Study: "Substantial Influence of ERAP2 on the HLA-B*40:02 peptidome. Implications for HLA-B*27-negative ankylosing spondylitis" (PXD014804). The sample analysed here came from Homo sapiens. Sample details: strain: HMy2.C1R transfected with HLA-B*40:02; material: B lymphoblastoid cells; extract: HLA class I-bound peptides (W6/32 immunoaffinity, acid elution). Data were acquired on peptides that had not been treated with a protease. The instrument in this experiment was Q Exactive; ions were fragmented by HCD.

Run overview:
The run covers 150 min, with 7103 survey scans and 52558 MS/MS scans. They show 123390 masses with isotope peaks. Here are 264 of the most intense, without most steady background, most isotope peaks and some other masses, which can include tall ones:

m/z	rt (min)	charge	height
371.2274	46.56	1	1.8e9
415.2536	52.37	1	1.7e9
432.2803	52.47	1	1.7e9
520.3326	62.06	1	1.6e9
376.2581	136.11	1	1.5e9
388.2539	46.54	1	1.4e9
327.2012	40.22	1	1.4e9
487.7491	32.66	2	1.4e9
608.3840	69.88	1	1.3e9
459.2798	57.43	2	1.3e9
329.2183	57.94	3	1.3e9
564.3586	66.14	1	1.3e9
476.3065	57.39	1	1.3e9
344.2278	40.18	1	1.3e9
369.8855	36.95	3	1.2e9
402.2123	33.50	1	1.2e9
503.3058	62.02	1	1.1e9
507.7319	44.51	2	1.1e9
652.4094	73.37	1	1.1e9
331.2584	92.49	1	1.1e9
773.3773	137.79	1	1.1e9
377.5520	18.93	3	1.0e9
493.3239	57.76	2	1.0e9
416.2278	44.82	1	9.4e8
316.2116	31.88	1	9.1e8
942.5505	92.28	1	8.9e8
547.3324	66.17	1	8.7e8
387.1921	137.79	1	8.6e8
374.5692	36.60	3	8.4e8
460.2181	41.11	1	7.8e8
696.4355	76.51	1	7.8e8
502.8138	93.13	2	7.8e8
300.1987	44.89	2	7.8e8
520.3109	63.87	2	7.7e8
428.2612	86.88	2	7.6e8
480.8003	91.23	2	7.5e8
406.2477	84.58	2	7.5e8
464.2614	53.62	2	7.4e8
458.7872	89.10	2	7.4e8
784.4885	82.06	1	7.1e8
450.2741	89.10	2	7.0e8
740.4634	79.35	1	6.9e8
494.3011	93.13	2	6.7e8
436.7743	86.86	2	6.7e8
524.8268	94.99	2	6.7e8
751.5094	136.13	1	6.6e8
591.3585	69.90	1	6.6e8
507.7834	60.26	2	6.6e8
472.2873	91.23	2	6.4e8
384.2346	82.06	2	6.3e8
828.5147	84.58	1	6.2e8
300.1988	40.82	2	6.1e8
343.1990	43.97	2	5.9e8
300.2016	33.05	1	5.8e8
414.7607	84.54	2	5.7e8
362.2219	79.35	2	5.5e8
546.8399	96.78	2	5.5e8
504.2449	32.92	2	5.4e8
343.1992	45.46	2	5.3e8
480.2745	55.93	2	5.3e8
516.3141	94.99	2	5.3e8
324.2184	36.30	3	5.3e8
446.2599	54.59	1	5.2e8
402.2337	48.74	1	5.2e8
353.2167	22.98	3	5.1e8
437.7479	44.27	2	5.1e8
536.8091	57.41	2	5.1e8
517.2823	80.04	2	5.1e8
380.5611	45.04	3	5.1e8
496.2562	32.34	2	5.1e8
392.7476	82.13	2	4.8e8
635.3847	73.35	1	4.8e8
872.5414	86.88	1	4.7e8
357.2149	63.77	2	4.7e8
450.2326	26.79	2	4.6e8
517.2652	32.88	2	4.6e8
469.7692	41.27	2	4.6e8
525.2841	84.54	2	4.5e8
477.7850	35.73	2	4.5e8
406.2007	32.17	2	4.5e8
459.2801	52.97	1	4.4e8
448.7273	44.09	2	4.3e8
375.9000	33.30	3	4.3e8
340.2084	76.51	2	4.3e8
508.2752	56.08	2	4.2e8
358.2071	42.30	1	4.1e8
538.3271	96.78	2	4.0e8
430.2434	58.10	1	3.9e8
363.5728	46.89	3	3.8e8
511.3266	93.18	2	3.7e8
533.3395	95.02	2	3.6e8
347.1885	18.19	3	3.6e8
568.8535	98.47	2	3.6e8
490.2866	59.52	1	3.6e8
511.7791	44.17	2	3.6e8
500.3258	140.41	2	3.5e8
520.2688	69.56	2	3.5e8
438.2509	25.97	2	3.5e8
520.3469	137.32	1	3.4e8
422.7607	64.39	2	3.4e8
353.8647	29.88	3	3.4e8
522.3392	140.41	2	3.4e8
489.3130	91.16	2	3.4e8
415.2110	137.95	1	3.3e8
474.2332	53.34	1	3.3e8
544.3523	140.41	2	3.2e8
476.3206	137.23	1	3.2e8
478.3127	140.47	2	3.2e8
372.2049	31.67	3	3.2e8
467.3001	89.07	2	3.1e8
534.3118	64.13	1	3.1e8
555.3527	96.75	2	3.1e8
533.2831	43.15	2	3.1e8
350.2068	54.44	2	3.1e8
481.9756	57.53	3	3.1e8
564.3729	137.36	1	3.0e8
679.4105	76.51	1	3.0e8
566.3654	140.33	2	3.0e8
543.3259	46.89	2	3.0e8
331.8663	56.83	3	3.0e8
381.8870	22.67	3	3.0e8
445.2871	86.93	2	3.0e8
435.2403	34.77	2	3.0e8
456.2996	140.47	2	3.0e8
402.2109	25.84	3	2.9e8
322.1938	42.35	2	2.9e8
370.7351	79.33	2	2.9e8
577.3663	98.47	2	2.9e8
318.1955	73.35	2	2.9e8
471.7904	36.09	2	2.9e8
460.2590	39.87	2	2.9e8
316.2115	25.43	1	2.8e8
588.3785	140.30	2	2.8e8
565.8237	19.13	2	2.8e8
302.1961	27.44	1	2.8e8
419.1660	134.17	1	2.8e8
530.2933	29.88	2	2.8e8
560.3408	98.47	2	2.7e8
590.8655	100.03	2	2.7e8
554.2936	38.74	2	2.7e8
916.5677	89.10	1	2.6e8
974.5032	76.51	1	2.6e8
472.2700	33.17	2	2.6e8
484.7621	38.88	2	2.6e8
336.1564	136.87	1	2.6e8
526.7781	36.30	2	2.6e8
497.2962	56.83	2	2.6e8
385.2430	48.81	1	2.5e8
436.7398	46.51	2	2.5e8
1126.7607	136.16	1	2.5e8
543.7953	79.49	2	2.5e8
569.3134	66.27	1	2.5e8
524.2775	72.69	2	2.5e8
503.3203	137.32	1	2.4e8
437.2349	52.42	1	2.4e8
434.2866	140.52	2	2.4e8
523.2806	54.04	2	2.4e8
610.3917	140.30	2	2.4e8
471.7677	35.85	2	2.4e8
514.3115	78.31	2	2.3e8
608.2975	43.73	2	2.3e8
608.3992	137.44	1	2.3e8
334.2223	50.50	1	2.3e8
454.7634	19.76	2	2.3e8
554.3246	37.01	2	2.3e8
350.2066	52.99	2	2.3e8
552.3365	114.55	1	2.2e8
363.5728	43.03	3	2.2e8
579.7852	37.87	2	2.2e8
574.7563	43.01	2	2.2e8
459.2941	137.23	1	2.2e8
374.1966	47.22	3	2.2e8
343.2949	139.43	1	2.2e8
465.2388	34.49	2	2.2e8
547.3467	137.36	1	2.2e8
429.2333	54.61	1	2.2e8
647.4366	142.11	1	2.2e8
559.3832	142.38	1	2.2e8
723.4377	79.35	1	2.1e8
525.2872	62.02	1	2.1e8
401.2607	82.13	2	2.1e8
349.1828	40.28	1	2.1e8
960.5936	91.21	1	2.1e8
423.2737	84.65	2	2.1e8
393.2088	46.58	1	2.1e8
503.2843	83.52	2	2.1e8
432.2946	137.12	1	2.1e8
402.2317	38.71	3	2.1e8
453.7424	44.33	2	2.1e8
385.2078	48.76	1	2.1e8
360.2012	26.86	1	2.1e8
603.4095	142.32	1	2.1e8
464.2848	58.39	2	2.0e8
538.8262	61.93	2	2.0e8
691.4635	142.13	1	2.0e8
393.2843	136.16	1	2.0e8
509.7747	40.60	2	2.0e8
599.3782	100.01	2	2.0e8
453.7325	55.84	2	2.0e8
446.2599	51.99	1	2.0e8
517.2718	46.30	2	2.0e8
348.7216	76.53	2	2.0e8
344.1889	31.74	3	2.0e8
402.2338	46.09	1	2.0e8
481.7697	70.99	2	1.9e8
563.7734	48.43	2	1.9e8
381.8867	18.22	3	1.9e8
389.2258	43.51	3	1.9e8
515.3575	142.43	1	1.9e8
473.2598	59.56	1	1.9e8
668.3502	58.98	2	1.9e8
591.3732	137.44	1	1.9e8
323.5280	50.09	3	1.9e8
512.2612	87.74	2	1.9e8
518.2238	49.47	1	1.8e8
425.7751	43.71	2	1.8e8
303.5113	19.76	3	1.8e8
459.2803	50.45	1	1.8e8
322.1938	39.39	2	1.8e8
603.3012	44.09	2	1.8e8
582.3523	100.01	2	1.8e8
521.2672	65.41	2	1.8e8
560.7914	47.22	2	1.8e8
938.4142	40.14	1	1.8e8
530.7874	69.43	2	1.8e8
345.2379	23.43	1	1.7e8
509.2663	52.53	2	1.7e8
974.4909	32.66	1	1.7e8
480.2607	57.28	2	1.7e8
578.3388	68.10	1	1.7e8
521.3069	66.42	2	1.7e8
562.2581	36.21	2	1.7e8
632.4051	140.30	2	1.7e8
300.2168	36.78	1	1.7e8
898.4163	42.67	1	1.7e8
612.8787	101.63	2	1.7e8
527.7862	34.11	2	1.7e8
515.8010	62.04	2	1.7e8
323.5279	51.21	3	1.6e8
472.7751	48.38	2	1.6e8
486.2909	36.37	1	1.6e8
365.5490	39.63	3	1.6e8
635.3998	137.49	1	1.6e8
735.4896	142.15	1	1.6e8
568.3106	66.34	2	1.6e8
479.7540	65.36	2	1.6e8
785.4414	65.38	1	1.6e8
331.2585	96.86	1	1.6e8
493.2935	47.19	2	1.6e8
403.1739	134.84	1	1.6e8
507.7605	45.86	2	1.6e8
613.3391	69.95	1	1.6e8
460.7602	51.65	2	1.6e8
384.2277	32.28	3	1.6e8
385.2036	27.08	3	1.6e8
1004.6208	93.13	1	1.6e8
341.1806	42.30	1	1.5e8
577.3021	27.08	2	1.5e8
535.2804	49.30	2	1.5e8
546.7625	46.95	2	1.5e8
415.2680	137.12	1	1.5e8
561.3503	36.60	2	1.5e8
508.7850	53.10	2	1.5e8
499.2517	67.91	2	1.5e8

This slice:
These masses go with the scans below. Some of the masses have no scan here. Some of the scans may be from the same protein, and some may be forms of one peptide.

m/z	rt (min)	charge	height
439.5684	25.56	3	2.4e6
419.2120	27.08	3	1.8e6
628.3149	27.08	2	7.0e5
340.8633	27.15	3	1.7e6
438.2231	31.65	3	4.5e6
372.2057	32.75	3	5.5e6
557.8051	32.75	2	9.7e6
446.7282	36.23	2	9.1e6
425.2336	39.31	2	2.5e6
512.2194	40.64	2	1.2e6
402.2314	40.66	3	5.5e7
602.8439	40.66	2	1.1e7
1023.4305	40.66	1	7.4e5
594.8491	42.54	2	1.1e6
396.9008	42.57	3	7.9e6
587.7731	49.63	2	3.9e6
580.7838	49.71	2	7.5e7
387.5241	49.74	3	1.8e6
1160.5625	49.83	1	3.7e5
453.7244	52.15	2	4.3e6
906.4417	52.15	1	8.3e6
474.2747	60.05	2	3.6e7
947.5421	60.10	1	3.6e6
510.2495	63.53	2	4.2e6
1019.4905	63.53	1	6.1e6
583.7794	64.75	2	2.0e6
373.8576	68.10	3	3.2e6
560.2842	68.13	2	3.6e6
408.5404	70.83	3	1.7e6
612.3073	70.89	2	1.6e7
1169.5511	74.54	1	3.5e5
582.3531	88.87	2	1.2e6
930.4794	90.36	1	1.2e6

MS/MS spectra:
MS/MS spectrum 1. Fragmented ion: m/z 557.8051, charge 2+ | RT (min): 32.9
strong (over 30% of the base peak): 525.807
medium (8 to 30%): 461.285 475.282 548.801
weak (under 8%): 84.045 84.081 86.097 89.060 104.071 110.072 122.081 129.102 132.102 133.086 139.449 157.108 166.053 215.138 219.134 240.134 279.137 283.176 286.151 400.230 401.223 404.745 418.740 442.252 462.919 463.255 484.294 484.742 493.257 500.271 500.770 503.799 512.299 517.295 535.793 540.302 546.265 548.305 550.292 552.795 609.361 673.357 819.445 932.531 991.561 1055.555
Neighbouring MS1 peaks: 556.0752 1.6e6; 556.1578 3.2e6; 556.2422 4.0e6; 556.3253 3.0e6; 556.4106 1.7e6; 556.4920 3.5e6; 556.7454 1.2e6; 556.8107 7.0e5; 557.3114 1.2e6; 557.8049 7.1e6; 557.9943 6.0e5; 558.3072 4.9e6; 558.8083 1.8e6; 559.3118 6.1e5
ID: RERPPTVIM(ox) (very high)
From: Serine/threonine-protein kinase TAO2 (TAOK2, Q9UL54)
Peak labels: 84.045 -> immonium E-H2O, 86.097 -> immonium L/I, 166.053 -> y1, 215.138 -> y2-CH4SO, 279.137 -> y2, 286.151 -> b2, 418.740 -> b7++, 442.252 -> b3, 475.282 -> b8++, 525.807 -> p-CH4SO++, 548.801 -> p-H2O++, 609.361 -> y6-CH4SO, 673.357 -> y6, 819.445 -> b7-NH3, 932.531 -> b8-NH3

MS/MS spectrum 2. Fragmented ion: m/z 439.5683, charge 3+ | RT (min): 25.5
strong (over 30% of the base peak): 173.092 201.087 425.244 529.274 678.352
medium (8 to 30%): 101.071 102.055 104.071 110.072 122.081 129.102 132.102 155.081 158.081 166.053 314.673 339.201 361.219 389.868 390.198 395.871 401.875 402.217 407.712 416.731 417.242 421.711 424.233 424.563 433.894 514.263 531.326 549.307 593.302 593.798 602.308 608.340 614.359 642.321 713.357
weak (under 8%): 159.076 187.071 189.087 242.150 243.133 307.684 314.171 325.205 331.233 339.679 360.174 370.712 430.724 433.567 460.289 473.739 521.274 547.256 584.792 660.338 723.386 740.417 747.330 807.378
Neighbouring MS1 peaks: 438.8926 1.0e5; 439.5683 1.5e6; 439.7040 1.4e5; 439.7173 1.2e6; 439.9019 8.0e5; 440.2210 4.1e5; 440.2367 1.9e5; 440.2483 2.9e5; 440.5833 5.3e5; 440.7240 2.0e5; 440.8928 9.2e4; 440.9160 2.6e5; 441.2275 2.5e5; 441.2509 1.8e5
ID: RELDGDRSKQL (high)
From: Kinesin-like protein KIF18B (KIF18B, Q86Y91)
Peak labels: 101.071 -> immonium Q, 102.055 -> immonium E, 132.102 -> y1, 242.150 -> y2-H2O, 243.133 -> y2-NH3, 307.684 -> y5-NH3++, 421.711 -> b7++, 433.567 -> p-H2O+++, 433.894 -> p-NH3+++, 514.263 -> b4, 529.274 -> b9++, 584.792 -> b10-NH3++, 593.302 -> b10++, 593.798 -> b10++ M+1, 614.359 -> y5-NH3
Looks chimeric with: AEEAM(ox)KAL, charge 2, m/z 439.72; its peaks: 201.087 -> b2, 331.233 -> y3, 549.307 -> y5, 678.352 -> y6, 747.330 -> b7

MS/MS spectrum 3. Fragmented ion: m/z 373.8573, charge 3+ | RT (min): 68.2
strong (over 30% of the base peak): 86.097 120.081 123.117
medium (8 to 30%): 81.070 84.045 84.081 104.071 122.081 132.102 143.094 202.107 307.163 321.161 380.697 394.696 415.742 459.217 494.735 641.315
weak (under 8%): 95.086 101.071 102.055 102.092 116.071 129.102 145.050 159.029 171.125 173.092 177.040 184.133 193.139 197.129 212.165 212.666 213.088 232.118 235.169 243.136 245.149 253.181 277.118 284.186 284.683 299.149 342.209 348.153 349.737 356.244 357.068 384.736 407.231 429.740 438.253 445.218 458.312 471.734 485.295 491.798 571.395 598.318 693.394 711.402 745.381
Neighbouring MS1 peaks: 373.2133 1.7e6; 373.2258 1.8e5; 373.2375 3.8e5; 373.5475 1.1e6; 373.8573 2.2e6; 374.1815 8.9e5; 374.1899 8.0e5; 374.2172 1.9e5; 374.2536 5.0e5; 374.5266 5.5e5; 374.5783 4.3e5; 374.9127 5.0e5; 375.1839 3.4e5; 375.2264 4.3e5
ID: AERFHFEAL (very high)
From: RAS protein activator like-3 (RASAL3, Q86YV0)
Peak labels: 84.045 -> immonium E-H2O, 86.097 -> immonium L/I, 102.055 -> immonium E, 120.081 -> immonium F, 132.102 -> y1, 173.092 -> a2, 307.163 -> y7+++, 321.161 -> b5++, 348.153 -> internal FEA, 394.696 -> b6++, 459.217 -> b7++, 494.735 -> b8++, 641.315 -> b5

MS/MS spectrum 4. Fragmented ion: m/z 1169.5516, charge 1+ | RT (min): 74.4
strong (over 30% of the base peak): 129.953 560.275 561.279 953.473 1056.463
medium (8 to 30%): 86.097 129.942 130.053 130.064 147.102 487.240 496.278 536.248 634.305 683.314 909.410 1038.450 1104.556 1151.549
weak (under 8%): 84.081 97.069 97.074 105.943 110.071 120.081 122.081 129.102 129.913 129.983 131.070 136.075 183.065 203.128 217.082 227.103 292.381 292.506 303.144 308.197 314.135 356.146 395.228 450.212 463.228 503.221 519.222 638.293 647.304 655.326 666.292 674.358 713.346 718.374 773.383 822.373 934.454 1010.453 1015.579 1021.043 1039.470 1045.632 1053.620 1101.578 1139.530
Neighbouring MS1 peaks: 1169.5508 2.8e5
ID: SEYRFPEEL (very high)
From: Elongation factor 1-gamma (EEF1G, P26641)
Peak labels: 86.097 -> immonium L/I, 120.081 -> immonium F, 136.075 -> immonium Y, 217.082 -> b2, 227.103 -> internal PE, 356.146 -> internal PEE, 487.240 -> y4, 519.222 -> b4-NH3, 536.248 -> b4, 634.305 -> y5, 666.292 -> b5-NH3, 683.314 -> b5, 773.383 -> y6-NH3, 909.410 -> b7, 953.473 -> y7, 1010.453 -> a8, 1038.450 -> b8

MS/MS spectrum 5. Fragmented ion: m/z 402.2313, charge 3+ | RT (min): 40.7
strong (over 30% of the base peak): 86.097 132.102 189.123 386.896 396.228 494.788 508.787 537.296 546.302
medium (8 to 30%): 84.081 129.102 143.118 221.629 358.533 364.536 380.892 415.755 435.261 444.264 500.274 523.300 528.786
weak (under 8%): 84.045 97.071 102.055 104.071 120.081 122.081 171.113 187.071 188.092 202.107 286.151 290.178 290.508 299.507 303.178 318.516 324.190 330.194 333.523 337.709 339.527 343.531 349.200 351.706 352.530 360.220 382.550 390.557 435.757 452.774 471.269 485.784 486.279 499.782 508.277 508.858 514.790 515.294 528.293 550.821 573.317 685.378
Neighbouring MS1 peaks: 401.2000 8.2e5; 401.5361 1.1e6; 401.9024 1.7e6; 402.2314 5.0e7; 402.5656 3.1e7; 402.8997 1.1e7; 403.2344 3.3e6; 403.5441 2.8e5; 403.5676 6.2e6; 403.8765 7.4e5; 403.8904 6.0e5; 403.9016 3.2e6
ID: RERFLKGEGL (very high)
From: Beta-catenin-like protein 1 (CTNNBL1, Q8WYA6)
Peak labels: 84.045 -> immonium E-H2O, 84.081 -> immonium K-NH3, 86.097 -> immonium L/I, 102.055 -> immonium E, 120.081 -> immonium F, 132.102 -> y1, 171.113 -> y2-H2O, 187.071 -> internal GE, 189.123 -> y2, 221.629 -> b3++, 286.151 -> b2, 351.706 -> b5++, 396.228 -> p-H2O+++, 415.755 -> b6++, 435.261 -> b7-H2O++, 444.264 -> b7++, 499.782 -> b8-H2O++, 500.274 -> b8-NH3++, 508.787 -> b8++, 528.293 -> b9-H2O++, 528.786 -> b9-NH3++, 537.296 -> b9++, 546.302 -> internal ERFL, 685.378 -> b5-NH3

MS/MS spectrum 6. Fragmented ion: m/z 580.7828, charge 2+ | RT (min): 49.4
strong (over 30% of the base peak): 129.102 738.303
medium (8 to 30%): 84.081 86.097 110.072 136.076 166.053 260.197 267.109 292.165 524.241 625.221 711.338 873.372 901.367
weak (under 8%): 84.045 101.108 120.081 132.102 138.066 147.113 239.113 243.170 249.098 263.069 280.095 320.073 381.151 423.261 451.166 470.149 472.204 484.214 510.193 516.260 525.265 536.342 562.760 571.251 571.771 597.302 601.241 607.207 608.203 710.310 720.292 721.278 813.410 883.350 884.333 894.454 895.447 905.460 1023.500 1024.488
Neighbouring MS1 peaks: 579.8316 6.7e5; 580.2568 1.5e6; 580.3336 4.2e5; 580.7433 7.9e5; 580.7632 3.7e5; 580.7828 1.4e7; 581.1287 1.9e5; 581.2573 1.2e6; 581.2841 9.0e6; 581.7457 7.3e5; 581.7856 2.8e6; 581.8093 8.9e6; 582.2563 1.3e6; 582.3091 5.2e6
ID: HENEDIYKL (very high)
From: Importin subunit alpha-4 (KPNA3, O00505) (or a close relative)
Peak labels: 84.045 -> immonium E-H2O, 84.081 -> immonium K-NH3, 86.097 -> immonium L/I, 101.108 -> immonium K, 110.072 -> immonium H, 132.102 -> y1, 136.076 -> immonium Y, 239.113 -> a2, 243.170 -> y2-NH3, 249.098 -> b2-H2O, 260.197 -> y2, 267.109 -> b2, 292.165 -> internal YK, 381.151 -> b3, 423.261 -> y3, 472.204 -> internal NEDI, 510.193 -> b4, 536.342 -> y4, 571.771 -> p-H2O++, 607.207 -> b5-H2O, 625.221 -> b5, 710.310 -> a6, 720.292 -> b6-H2O, 721.278 -> b6-NH3, 738.303 -> b6, 873.372 -> a7, 883.350 -> b7-H2O, 884.333 -> b7-NH3, 894.454 -> y7, 901.367 -> b7, 1023.500 -> y8

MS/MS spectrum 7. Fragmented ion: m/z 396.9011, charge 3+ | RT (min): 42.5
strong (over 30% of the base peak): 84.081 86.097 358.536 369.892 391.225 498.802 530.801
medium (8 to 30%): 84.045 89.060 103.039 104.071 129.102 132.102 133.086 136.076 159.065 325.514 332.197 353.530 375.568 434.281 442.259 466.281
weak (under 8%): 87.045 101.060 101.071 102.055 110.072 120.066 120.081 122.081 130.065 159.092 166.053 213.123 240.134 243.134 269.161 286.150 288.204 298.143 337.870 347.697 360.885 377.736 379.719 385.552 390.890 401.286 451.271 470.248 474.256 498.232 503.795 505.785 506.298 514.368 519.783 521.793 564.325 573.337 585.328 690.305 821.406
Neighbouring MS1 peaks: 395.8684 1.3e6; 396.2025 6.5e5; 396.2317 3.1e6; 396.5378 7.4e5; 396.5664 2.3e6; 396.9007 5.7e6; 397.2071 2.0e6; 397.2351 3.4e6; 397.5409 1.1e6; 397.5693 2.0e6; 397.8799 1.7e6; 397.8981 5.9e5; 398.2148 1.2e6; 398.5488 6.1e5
ID: KEM(ox)RNLIRL (very high)
From: Serine/threonine-protein kinase RIO1 (RIOK1, Q9BRS2)
Peak labels: 84.045 -> immonium E-H2O, 84.081 -> immonium K-NH3, 86.097 -> immonium L/I, 102.055 -> immonium E, 132.102 -> y1, 240.134 -> b2-H2O, 288.204 -> y2, 375.568 -> p-CH4SO+++, 391.225 -> p-NH3+++, 401.286 -> y3, 434.281 -> y7-CH4SO++, 466.281 -> y7++, 498.802 -> y8-CH4SO++, 514.368 -> y4, 521.793 -> y8-H2O++, 530.801 -> y8++

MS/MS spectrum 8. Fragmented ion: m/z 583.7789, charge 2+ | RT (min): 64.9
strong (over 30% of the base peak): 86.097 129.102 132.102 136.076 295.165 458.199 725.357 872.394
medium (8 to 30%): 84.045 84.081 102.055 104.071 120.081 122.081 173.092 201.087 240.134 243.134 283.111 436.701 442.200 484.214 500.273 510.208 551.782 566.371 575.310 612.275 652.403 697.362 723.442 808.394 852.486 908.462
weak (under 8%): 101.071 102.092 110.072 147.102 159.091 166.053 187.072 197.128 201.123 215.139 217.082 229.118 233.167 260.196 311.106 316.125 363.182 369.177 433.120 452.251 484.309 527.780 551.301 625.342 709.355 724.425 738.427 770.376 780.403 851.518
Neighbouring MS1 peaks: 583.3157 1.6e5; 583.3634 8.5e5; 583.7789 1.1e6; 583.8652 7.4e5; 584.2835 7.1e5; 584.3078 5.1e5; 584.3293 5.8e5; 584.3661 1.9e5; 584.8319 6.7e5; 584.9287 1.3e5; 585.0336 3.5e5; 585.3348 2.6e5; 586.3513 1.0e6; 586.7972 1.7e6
ID: REGDPGIM(ox)YL (high)
From: Kinesin-like protein KIF18B (KIF18B, Q86Y91)
Peak labels: 84.045 -> immonium E-H2O, 86.097 -> immonium L/I, 102.055 -> immonium E, 132.102 -> y1, 136.076 -> immonium Y, 187.072 -> internal EG, 283.111 -> internal M(ox)Y-CO, 295.165 -> y2, 311.106 -> internal M(ox)Y, 363.182 -> b7++, 436.701 -> b8++, 442.200 -> y3, 458.199 -> b4, 551.782 -> p-CH4SO++, 612.275 -> b6, 697.362 -> a7, 709.355 -> y6, 725.357 -> b7, 808.394 -> b8-CH4SO, 872.394 -> b8

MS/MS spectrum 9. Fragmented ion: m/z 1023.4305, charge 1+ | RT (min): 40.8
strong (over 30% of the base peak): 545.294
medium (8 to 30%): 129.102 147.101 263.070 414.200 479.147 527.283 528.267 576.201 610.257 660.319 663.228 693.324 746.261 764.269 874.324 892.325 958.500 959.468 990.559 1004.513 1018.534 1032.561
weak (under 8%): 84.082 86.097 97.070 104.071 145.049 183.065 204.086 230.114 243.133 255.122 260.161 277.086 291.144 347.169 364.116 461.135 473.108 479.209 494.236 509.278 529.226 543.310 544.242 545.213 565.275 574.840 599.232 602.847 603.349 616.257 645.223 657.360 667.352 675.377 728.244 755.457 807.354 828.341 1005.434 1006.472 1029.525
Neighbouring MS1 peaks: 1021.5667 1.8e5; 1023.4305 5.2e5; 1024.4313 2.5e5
ID: SEM(ox)DPSTQI (very high)
From: TBC1 domain family member 31 (TBC1D31, Q96DN5)
Peak labels: 86.097 -> immonium L/I, 230.114 -> internal TQ, 260.161 -> y2, 263.070 -> internal M(ox)D, 277.086 -> internal EM(ox), 364.116 -> b3, 414.200 -> internal PSTQ, 461.135 -> b4-H2O, 479.147 -> b4, 527.283 -> y5-H2O, 528.267 -> y5-NH3, 545.294 -> y5, 576.201 -> b5, 599.232 -> b6-CH4SO, 645.223 -> b6-H2O, 660.319 -> y6, 663.228 -> b6, 746.261 -> b7-H2O, 764.269 -> b7, 807.354 -> y7, 828.341 -> b8-CH4SO, 874.324 -> b8-H2O, 892.325 -> b8, 1005.434 -> p-H2O

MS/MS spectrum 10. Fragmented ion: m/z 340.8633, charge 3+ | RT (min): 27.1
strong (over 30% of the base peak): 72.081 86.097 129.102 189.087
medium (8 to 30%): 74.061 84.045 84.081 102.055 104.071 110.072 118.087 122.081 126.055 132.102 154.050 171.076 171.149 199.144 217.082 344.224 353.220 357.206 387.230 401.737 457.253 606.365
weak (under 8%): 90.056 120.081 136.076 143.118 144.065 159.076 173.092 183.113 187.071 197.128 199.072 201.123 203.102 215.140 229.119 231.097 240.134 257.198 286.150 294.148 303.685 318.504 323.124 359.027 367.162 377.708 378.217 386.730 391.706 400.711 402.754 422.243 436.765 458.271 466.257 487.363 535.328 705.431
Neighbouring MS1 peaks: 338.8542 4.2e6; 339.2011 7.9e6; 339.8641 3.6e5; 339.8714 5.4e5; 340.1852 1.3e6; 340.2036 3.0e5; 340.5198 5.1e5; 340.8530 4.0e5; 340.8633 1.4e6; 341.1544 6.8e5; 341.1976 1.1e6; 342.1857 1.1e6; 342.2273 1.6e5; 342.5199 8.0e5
ID: SEVVAIKKM(ox) (very high)
From: Serine/threonine-protein kinase TAO2 (TAOK2, Q9UL54) (or a close relative)
Peak labels: 72.081 -> immonium V, 84.045 -> immonium E-H2O, 84.081 -> immonium K-NH3, 86.097 -> immonium L/I, 102.055 -> immonium E, 171.149 -> internal VV-CO, 189.087 -> a2, 199.072 -> b2-H2O, 199.144 -> internal VV, 201.123 -> internal EV-CO, 217.082 -> b2, 229.119 -> internal EV, 257.198 -> internal KK, 294.148 -> y2, 303.685 -> y5++, 353.220 -> y6++, 402.754 -> y7++, 422.243 -> y3, 458.271 -> y8-H2O++, 535.328 -> y4, 606.365 -> y5, 705.431 -> y6

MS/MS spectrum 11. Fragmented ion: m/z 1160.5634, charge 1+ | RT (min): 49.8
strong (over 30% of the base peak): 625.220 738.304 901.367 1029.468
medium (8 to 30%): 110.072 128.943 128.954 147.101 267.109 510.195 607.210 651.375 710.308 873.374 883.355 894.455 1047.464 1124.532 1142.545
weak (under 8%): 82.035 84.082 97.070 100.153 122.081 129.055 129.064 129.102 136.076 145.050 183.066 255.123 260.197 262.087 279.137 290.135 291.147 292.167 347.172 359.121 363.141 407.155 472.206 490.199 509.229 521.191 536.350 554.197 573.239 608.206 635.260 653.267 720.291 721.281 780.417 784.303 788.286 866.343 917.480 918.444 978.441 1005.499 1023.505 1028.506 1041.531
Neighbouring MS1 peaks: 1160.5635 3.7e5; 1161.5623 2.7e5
The same neutral mass as scan 6, at another charge and at about the same time. Shared peaks include that scan's b4, b5, b6, b7, y2, y4, y7 and y8.
ID: HENEDIYKL (very high)
From: Importin subunit alpha-4 (KPNA3, O00505) (or a close relative)
Peak labels: 84.082 -> immonium K-NH3, 110.072 -> immonium H, 136.076 -> immonium Y, 260.197 -> y2, 267.109 -> b2, 292.167 -> internal YK, 359.121 -> internal NED, 472.206 -> internal NEDI, 510.195 -> b4, 536.350 -> y4, 607.210 -> b5-H2O, 608.206 -> b5-NH3, 625.220 -> b5, 651.375 -> y5, 710.308 -> a6, 720.291 -> b6-H2O, 721.281 -> b6-NH3, 738.304 -> b6, 780.417 -> y6, 873.374 -> a7, 883.355 -> b7-H2O, 894.455 -> y7, 901.367 -> b7, 1005.499 -> y8-H2O, 1023.505 -> y8, 1029.468 -> b8, 1142.545 -> p-H2O

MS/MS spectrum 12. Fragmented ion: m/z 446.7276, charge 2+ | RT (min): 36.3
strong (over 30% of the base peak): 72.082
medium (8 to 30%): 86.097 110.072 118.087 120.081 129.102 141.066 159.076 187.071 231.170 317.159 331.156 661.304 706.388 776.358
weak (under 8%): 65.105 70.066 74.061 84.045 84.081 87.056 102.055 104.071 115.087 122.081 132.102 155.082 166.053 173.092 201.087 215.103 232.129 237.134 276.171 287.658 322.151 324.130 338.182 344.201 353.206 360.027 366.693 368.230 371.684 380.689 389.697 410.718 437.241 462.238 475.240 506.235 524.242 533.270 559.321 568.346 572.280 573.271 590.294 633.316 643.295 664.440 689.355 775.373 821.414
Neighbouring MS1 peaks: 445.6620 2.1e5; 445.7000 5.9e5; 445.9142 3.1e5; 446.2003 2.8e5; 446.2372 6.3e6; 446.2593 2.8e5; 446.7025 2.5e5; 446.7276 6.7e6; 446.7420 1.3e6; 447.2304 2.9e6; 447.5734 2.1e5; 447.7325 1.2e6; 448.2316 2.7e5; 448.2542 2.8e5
ID: ADFKAQNV (high)
From: Importin subunit alpha-4 (KPNA3, O00505)
Peak labels: 72.082 -> immonium V, 84.045 -> immonium Q-NH3, 84.081 -> immonium K-NH3, 87.056 -> immonium N, 118.087 -> y1, 120.081 -> immonium F, 159.076 -> a2, 187.071 -> b2, 215.103 -> y2-NH3, 232.129 -> y2, 462.238 -> b4, 533.270 -> b5, 559.321 -> y5, 689.355 -> y6-NH3, 706.388 -> y6, 775.373 -> b7, 821.414 -> y7
Looks chimeric with: ADHTVHVL, charge 2, m/z 446.24; its peaks: 132.102 -> y1, 231.170 -> y2, 324.130 -> b3, 368.230 -> y3, 524.242 -> b5, 568.346 -> y5, 661.304 -> b6

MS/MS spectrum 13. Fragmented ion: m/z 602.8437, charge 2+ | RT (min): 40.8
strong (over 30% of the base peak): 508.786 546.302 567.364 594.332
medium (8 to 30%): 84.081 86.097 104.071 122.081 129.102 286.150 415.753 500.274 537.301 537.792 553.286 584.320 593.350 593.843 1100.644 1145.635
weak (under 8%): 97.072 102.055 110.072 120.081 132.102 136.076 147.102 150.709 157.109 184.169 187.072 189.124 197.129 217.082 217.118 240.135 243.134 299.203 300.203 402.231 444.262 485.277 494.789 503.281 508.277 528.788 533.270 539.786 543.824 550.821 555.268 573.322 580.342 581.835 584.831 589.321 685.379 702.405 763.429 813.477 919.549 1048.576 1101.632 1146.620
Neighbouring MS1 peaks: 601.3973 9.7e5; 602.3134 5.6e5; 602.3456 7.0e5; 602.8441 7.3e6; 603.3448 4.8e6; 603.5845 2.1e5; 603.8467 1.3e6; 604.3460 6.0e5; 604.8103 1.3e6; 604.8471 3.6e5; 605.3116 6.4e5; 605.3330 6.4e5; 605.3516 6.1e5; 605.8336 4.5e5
The same neutral mass as scan 5, in a different charge state and at about the same time. Shared peaks include scan 5's b2, b6++, b7++, b8++, b9++, y1 and y2.
ID: RERFLKGEGL (very high)
From: Beta-catenin-like protein 1 (CTNNBL1, Q8WYA6)
Peak labels: 84.081 -> immonium K-NH3, 86.097 -> immonium L/I, 102.055 -> immonium E, 120.081 -> immonium F, 132.102 -> y1, 189.124 -> y2, 286.150 -> b2, 415.753 -> b6++, 444.262 -> b7++, 485.277 -> y5-H2O, 500.274 -> b8-NH3++, 503.281 -> y5, 508.786 -> b8++, 528.788 -> b9-NH3++, 537.301 -> b9++, 546.302 -> internal ERFL, 589.321 -> b4, 593.843 -> p-H2O++, 594.332 -> p-NH3++, 685.379 -> b5-NH3, 702.405 -> b5, 763.429 -> y7, 813.477 -> b6-NH3, 919.549 -> y8, 1048.576 -> y9

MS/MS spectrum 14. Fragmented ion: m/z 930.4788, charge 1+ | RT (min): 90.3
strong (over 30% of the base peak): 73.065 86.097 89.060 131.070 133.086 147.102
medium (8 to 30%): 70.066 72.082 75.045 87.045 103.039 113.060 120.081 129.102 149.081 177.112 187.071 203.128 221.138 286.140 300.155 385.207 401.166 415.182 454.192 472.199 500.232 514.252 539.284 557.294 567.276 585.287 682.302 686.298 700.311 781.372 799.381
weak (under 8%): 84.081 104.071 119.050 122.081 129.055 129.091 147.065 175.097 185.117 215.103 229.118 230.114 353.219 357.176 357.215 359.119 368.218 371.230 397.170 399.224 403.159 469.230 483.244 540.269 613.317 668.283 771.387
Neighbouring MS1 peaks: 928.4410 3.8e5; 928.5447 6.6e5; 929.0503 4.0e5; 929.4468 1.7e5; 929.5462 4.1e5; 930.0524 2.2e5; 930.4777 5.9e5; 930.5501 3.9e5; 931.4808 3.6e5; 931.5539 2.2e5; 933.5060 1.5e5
ID: GELDGIDVL (very high)
From: Beta-catenin-like protein 1 (CTNNBL1, Q8WYA6)
Peak labels: 72.082 -> immonium V, 86.097 -> immonium L/I, 187.071 -> b2, 286.140 -> internal LDG, 300.155 -> b3, 385.207 -> internal GIDV, 397.170 -> b4-H2O, 399.224 -> internal LDGI, 401.166 -> internal DGID, 415.182 -> b4, 454.192 -> b5-H2O, 472.199 -> b5, 557.294 -> a6, 567.276 -> b6-H2O, 585.287 -> b6, 613.317 -> y6-H2O, 682.302 -> b7-H2O, 700.311 -> b7, 771.387 -> a8, 781.372 -> b8-H2O, 799.381 -> b8

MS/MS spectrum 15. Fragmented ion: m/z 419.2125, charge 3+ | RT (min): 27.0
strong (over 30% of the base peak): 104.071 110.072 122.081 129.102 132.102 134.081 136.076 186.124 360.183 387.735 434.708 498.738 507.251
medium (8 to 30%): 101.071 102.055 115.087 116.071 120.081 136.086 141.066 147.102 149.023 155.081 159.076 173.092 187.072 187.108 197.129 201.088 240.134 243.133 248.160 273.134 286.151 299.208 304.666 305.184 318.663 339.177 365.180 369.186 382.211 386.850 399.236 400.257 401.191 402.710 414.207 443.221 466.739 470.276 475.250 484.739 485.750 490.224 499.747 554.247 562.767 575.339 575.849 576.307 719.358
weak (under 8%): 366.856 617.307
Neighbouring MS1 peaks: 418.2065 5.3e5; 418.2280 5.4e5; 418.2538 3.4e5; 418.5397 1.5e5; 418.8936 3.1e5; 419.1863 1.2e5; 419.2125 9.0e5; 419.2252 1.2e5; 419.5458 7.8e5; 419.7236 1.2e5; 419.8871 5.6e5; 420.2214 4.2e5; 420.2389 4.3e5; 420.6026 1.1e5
ID: REIAM(ox)HNQQL (very high)
From: PR domain zinc finger protein 13 (PRDM13, Q9H4Q3)
Peak labels: 101.071 -> immonium Q, 102.055 -> immonium E, 110.072 -> immonium H, 132.102 -> y1, 243.133 -> y2-NH3, 286.151 -> b2, 382.211 -> b3-NH3, 399.236 -> b3, 434.708 -> b7++, 470.276 -> b4, 490.224 -> b8-NH3++, 498.738 -> b8++, 554.247 -> b9-NH3++, 562.767 -> b9++, 617.307 -> b5

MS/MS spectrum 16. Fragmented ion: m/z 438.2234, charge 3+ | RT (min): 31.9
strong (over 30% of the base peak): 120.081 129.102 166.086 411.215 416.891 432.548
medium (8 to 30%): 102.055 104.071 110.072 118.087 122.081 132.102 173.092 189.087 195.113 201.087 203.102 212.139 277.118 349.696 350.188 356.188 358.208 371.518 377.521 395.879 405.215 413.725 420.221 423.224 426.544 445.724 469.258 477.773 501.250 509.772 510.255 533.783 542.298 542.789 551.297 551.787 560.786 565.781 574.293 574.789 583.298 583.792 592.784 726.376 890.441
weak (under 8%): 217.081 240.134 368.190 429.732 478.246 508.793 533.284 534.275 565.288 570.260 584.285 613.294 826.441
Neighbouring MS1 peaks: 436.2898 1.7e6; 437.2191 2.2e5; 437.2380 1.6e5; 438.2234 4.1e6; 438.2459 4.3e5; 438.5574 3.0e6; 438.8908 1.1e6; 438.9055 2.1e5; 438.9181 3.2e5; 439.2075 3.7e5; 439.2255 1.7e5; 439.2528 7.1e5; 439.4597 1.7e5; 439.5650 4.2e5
ID: KERESIM(ox)KEF (very high)
From: Eukaryotic initiation factor 4A-III (EIF4A3, P38919)
Peak labels: 102.055 -> immonium E, 120.081 -> immonium F, 166.086 -> y1, 240.134 -> b2-H2O, 277.118 -> y2-H2O, 405.215 -> y3-H2O, 416.891 -> p-CH4SO+++, 423.224 -> y3, 432.548 -> p-NH3+++, 445.724 -> b7++, 509.772 -> b8++, 560.786 -> y9-CH4SO++, 565.288 -> b9-H2O++, 565.781 -> b9-NH3++, 570.260 -> y4, 574.293 -> b9++, 592.784 -> y9++, 613.294 -> b5-NH3, 726.376 -> b6-NH3, 826.441 -> b7-CH4SO, 890.441 -> b7

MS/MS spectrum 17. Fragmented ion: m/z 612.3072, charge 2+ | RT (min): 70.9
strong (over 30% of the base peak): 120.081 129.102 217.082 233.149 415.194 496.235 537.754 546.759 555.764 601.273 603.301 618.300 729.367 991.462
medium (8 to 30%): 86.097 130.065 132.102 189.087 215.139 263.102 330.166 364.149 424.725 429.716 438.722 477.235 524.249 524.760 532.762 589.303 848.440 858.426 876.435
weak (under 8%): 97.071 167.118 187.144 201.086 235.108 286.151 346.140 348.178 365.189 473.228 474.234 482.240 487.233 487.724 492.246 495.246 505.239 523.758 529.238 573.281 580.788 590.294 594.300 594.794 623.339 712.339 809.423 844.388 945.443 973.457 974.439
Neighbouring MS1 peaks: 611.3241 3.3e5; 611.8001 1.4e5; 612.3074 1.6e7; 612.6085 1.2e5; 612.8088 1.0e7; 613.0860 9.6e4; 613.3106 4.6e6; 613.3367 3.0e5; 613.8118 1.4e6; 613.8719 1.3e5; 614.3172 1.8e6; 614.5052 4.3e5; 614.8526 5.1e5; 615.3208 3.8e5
ID: REEWKFDTL (very high)
From: Eukaryotic initiation factor 4A-III (EIF4A3, P38919)
Peak labels: 86.097 -> immonium L/I, 120.081 -> immonium F, 132.102 -> y1, 189.087 -> internal DT-CO, 215.139 -> y2-H2O, 217.082 -> internal DT, 233.149 -> y2, 235.108 -> internal FD-CO, 263.102 -> internal FD, 286.151 -> b2, 330.166 -> y3-H2O, 346.140 -> internal FDT-H2O, 348.178 -> y3, 364.149 -> internal FDT, 365.189 -> b5++, 415.194 -> b3, 429.716 -> b6-H2O++, 438.722 -> b6++, 477.235 -> y4-H2O, 487.233 -> b7-H2O++, 487.724 -> b7-NH3++, 492.246 -> internal KFDT, 495.246 -> y4, 496.235 -> b7++, 537.754 -> b8-H2O++, 546.759 -> b8++, 573.281 -> a4, 601.273 -> b4, 603.301 -> p-H2O++, 623.339 -> y5, 712.339 -> b5-NH3, 729.367 -> b5, 809.423 -> y6, 848.440 -> a6, 858.426 -> b6-H2O, 876.435 -> b6, 973.457 -> b7-H2O, 974.439 -> b7-NH3, 991.462 -> b7

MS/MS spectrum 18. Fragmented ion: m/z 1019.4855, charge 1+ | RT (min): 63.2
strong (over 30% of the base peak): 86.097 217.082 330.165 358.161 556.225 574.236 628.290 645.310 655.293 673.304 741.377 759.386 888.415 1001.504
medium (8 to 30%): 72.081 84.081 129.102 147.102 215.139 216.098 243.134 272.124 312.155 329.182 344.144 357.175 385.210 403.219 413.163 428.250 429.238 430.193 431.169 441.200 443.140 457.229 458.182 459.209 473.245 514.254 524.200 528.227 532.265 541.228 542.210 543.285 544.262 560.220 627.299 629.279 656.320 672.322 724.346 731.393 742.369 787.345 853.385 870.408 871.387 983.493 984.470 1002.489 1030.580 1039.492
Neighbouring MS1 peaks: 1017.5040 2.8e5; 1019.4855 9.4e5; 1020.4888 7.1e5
ID: SEIEDVNTL (very high)
From: FK506-binding protein 15 (FKBP15, Q5T1M5)
Peak labels: 72.081 -> immonium V, 86.097 -> immonium L/I, 215.139 -> y2-H2O, 217.082 -> b2, 329.182 -> y3-H2O, 330.165 -> b3, 344.144 -> internal EDV, 358.161 -> internal IED, 428.250 -> y4-H2O, 429.238 -> y4-NH3, 430.193 -> internal DVNT, 441.200 -> b4-H2O, 457.229 -> internal IEDV, 459.209 -> b4, 544.262 -> y5-NH3, 556.225 -> b5-H2O, 574.236 -> b5, 645.310 -> a6, 655.293 -> b6-H2O, 672.322 -> y6-H2O, 673.304 -> b6, 787.345 -> b7

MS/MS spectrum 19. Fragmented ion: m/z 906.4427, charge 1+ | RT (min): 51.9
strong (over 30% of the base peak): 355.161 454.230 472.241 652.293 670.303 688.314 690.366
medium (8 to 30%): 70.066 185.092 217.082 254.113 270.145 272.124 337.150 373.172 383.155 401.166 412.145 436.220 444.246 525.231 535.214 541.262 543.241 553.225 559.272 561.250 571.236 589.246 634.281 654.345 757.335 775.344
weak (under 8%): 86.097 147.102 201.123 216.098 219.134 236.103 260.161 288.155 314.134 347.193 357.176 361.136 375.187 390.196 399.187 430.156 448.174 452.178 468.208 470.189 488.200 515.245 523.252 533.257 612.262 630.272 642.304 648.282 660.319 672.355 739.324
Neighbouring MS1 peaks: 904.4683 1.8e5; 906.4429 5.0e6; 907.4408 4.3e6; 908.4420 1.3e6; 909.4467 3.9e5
ID: SEPSSTVSL (very high)
From: Transcription termination factor 2 (TTF2, Q9UNY4)
Peak labels: 70.066 -> immonium P, 86.097 -> immonium L/I, 201.123 -> y2-H2O, 217.082 -> b2, 219.134 -> y2, 254.113 -> internal PSS-H2O, 270.145 -> internal STV-H2O, 272.124 -> internal PSS, 288.155 -> internal STV, 314.134 -> b3, 373.172 -> a4, 375.187 -> internal SSTV, 383.155 -> b4-H2O, 401.166 -> b4, 470.189 -> b5-H2O, 472.241 -> internal PSSTV, 488.200 -> b5, 559.272 -> internal PSSTVS, 561.250 -> a6, 571.236 -> b6-H2O, 589.246 -> b6, 660.319 -> a7, 670.303 -> b7-H2O, 672.355 -> y7-H2O, 688.314 -> b7, 690.366 -> y7, 757.335 -> b8-H2O, 775.344 -> b8

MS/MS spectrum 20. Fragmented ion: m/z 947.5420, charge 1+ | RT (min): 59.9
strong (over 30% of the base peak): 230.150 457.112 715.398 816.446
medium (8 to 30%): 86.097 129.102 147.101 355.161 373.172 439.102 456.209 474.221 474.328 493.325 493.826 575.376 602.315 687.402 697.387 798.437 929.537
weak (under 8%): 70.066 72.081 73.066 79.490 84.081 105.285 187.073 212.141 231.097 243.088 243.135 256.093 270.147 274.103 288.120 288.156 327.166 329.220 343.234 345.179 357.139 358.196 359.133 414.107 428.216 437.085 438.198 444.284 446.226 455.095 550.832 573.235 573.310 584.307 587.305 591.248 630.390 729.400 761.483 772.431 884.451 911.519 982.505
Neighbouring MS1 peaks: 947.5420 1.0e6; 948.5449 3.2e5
ID: GESVTKLTL (very high)
From: Transcription termination factor 2 (TTF2, Q9UNY4)
Peak labels: 72.081 -> immonium V, 84.081 -> immonium K-NH3, 86.097 -> immonium L/I, 187.073 -> b2, 212.141 -> internal TK-H2O, 230.150 -> internal TK, 270.147 -> internal SVT-H2O, 274.103 -> b3, 288.156 -> internal SVT, 329.220 -> internal VTK, 343.234 -> internal TKL, 345.179 -> a4, 355.161 -> b4-H2O, 373.172 -> b4, 444.284 -> internal TKLT, 446.226 -> a5, 456.209 -> b5-H2O, 474.221 -> b5, 474.328 -> y4, 575.376 -> y5, 584.307 -> b6-H2O, 602.315 -> b6, 687.402 -> a7, 697.387 -> b7-H2O, 715.398 -> b7, 761.483 -> y7, 798.437 -> b8-H2O, 816.446 -> b8, 929.537 -> p-H2O

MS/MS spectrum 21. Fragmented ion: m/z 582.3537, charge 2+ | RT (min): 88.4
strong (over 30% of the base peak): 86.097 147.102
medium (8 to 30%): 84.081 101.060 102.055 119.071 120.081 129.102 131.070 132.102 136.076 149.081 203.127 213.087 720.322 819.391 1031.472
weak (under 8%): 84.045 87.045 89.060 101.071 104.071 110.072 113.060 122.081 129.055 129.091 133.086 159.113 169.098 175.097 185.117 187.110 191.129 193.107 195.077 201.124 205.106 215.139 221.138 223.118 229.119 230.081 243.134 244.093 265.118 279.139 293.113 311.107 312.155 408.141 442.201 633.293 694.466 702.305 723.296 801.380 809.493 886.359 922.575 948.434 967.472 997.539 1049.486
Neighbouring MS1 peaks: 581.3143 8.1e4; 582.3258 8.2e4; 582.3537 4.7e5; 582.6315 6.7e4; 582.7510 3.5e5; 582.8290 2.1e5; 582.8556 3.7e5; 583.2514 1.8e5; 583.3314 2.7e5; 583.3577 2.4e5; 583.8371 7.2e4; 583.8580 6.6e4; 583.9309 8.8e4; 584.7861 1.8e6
ID: not identified

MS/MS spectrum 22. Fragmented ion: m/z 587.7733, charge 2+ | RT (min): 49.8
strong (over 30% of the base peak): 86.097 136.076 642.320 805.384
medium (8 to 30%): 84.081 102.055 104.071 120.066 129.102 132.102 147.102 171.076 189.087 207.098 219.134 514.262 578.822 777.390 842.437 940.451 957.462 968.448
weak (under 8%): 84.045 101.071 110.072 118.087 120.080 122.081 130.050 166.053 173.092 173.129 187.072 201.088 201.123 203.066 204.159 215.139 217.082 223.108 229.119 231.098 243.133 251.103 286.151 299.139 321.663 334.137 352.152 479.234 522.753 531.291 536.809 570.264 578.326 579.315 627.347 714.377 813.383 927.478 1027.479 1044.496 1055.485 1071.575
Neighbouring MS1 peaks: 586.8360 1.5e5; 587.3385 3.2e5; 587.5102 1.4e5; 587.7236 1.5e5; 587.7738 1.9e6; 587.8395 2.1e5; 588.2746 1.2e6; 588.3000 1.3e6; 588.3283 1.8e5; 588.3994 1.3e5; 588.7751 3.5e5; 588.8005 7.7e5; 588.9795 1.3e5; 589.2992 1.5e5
ID: RDIEQYYST (very high)
From: Eukaryotic initiation factor 4A-III (EIF4A3, P38919)
Peak labels: 84.045 -> immonium E-H2O, 86.097 -> immonium L/I, 101.071 -> immonium Q, 102.055 -> y1-H2O, 120.066 -> y1, 136.076 -> immonium Y, 189.087 -> y2-H2O, 201.123 -> internal DI-CO, 207.098 -> y2, 215.139 -> internal IE-CO, 223.108 -> internal YS-CO, 229.119 -> internal DI, 243.133 -> internal IE, 251.103 -> internal YS, 321.663 -> b5++, 352.152 -> y3-H2O, 514.262 -> b4, 642.320 -> b5, 777.390 -> a6, 805.384 -> b6, 940.451 -> a7, 968.448 -> b7, 1027.479 -> a8, 1055.485 -> b8

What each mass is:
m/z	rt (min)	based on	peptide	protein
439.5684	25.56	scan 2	RELDGDRSKQL	KIF18B
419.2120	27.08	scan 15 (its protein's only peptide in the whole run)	REIAM(ox)HNQQL	PRDM13 (rests on one peptide)
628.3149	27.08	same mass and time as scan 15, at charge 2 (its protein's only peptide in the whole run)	REIAM(ox)HNQQL	PRDM13 (rests on one peptide)
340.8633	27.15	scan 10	SEVVAIKKM(ox)	TAOK2 (or a close relative)
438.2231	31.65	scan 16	KERESIM(ox)KEF	EIF4A3
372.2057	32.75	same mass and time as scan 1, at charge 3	RERPPTVIM(ox)	TAOK2
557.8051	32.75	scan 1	RERPPTVIM(ox)	TAOK2
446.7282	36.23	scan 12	ADFKAQNV	KPNA3
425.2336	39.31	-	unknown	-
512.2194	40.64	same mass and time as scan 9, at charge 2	SEM(ox)DPSTQI	TBC1D31
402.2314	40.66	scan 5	RERFLKGEGL	CTNNBL1
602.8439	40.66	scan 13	RERFLKGEGL	CTNNBL1
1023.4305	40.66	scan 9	SEM(ox)DPSTQI	TBC1D31
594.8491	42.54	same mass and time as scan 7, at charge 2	KEM(ox)RNLIRL	RIOK1
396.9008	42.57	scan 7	KEM(ox)RNLIRL	RIOK1
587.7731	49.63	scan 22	RDIEQYYST	EIF4A3
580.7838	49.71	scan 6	HENEDIYKL	KPNA3 (or a close relative)
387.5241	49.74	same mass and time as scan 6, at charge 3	HENEDIYKL	KPNA3 (or a close relative)
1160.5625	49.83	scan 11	HENEDIYKL	KPNA3 (or a close relative)
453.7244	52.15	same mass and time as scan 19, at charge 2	SEPSSTVSL	TTF2
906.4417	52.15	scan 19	SEPSSTVSL	TTF2
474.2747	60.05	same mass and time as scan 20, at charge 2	GESVTKLTL	TTF2
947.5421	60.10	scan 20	GESVTKLTL	TTF2
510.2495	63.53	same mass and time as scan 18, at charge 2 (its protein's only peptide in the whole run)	SEIEDVNTL	FKBP15 (rests on one peptide)
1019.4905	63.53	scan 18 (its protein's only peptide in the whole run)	SEIEDVNTL	FKBP15 (rests on one peptide)
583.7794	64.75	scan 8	REGDPGIM(ox)YL	KIF18B
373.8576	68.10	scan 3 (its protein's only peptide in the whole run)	AERFHFEAL	RASAL3 (rests on one peptide)
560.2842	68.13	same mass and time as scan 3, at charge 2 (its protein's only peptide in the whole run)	AERFHFEAL	RASAL3 (rests on one peptide)
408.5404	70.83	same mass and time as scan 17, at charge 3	REEWKFDTL	EIF4A3
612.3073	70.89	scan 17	REEWKFDTL	EIF4A3
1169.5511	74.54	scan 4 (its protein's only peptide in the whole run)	SEYRFPEEL	EEF1G (rests on one peptide)
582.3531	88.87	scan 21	unknown	-
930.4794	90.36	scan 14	GELDGIDVL	CTNNBL1

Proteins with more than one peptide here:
- Scans 1 and 10: 2 peptides of Serine/threonine-protein kinase TAO2 (TAOK2, Q9UL54). These scans cover residues 51-59 and 283-291 of its 1235 residues. 1 of the peptides could also come from a close relative.
- Scans 2 and 8: 2 peptides of Kinesin-like protein KIF18B (KIF18B, Q86Y91). These scans cover residues 122-131 and 497-507 of its 852 residues.
- Scans 5, 13 and 14: 2 peptides of Beta-catenin-like protein 1 (CTNNBL1, Q8WYA6). These scans cover residues 281-289 and 327-336 of its 563 residues.
- Scans 6, 11 and 12: 2 peptides of Importin subunit alpha-4 (KPNA3, O00505). These scans cover residues 64-71 and 468-476 of its 521 residues. 1 of the peptides could also come from a close relative.
- Scans 16, 17 and 22: 3 peptides of Eukaryotic initiation factor 4A-III (EIF4A3, P38919). These scans cover residues 260-268, 314-323 and 390-398 of its 411 residues.
- Scans 19 and 20: 2 peptides of Transcription termination factor 2 (TTF2, Q9UNY4). These scans cover residues 966-974 and 1145-1153 of its 1162 residues.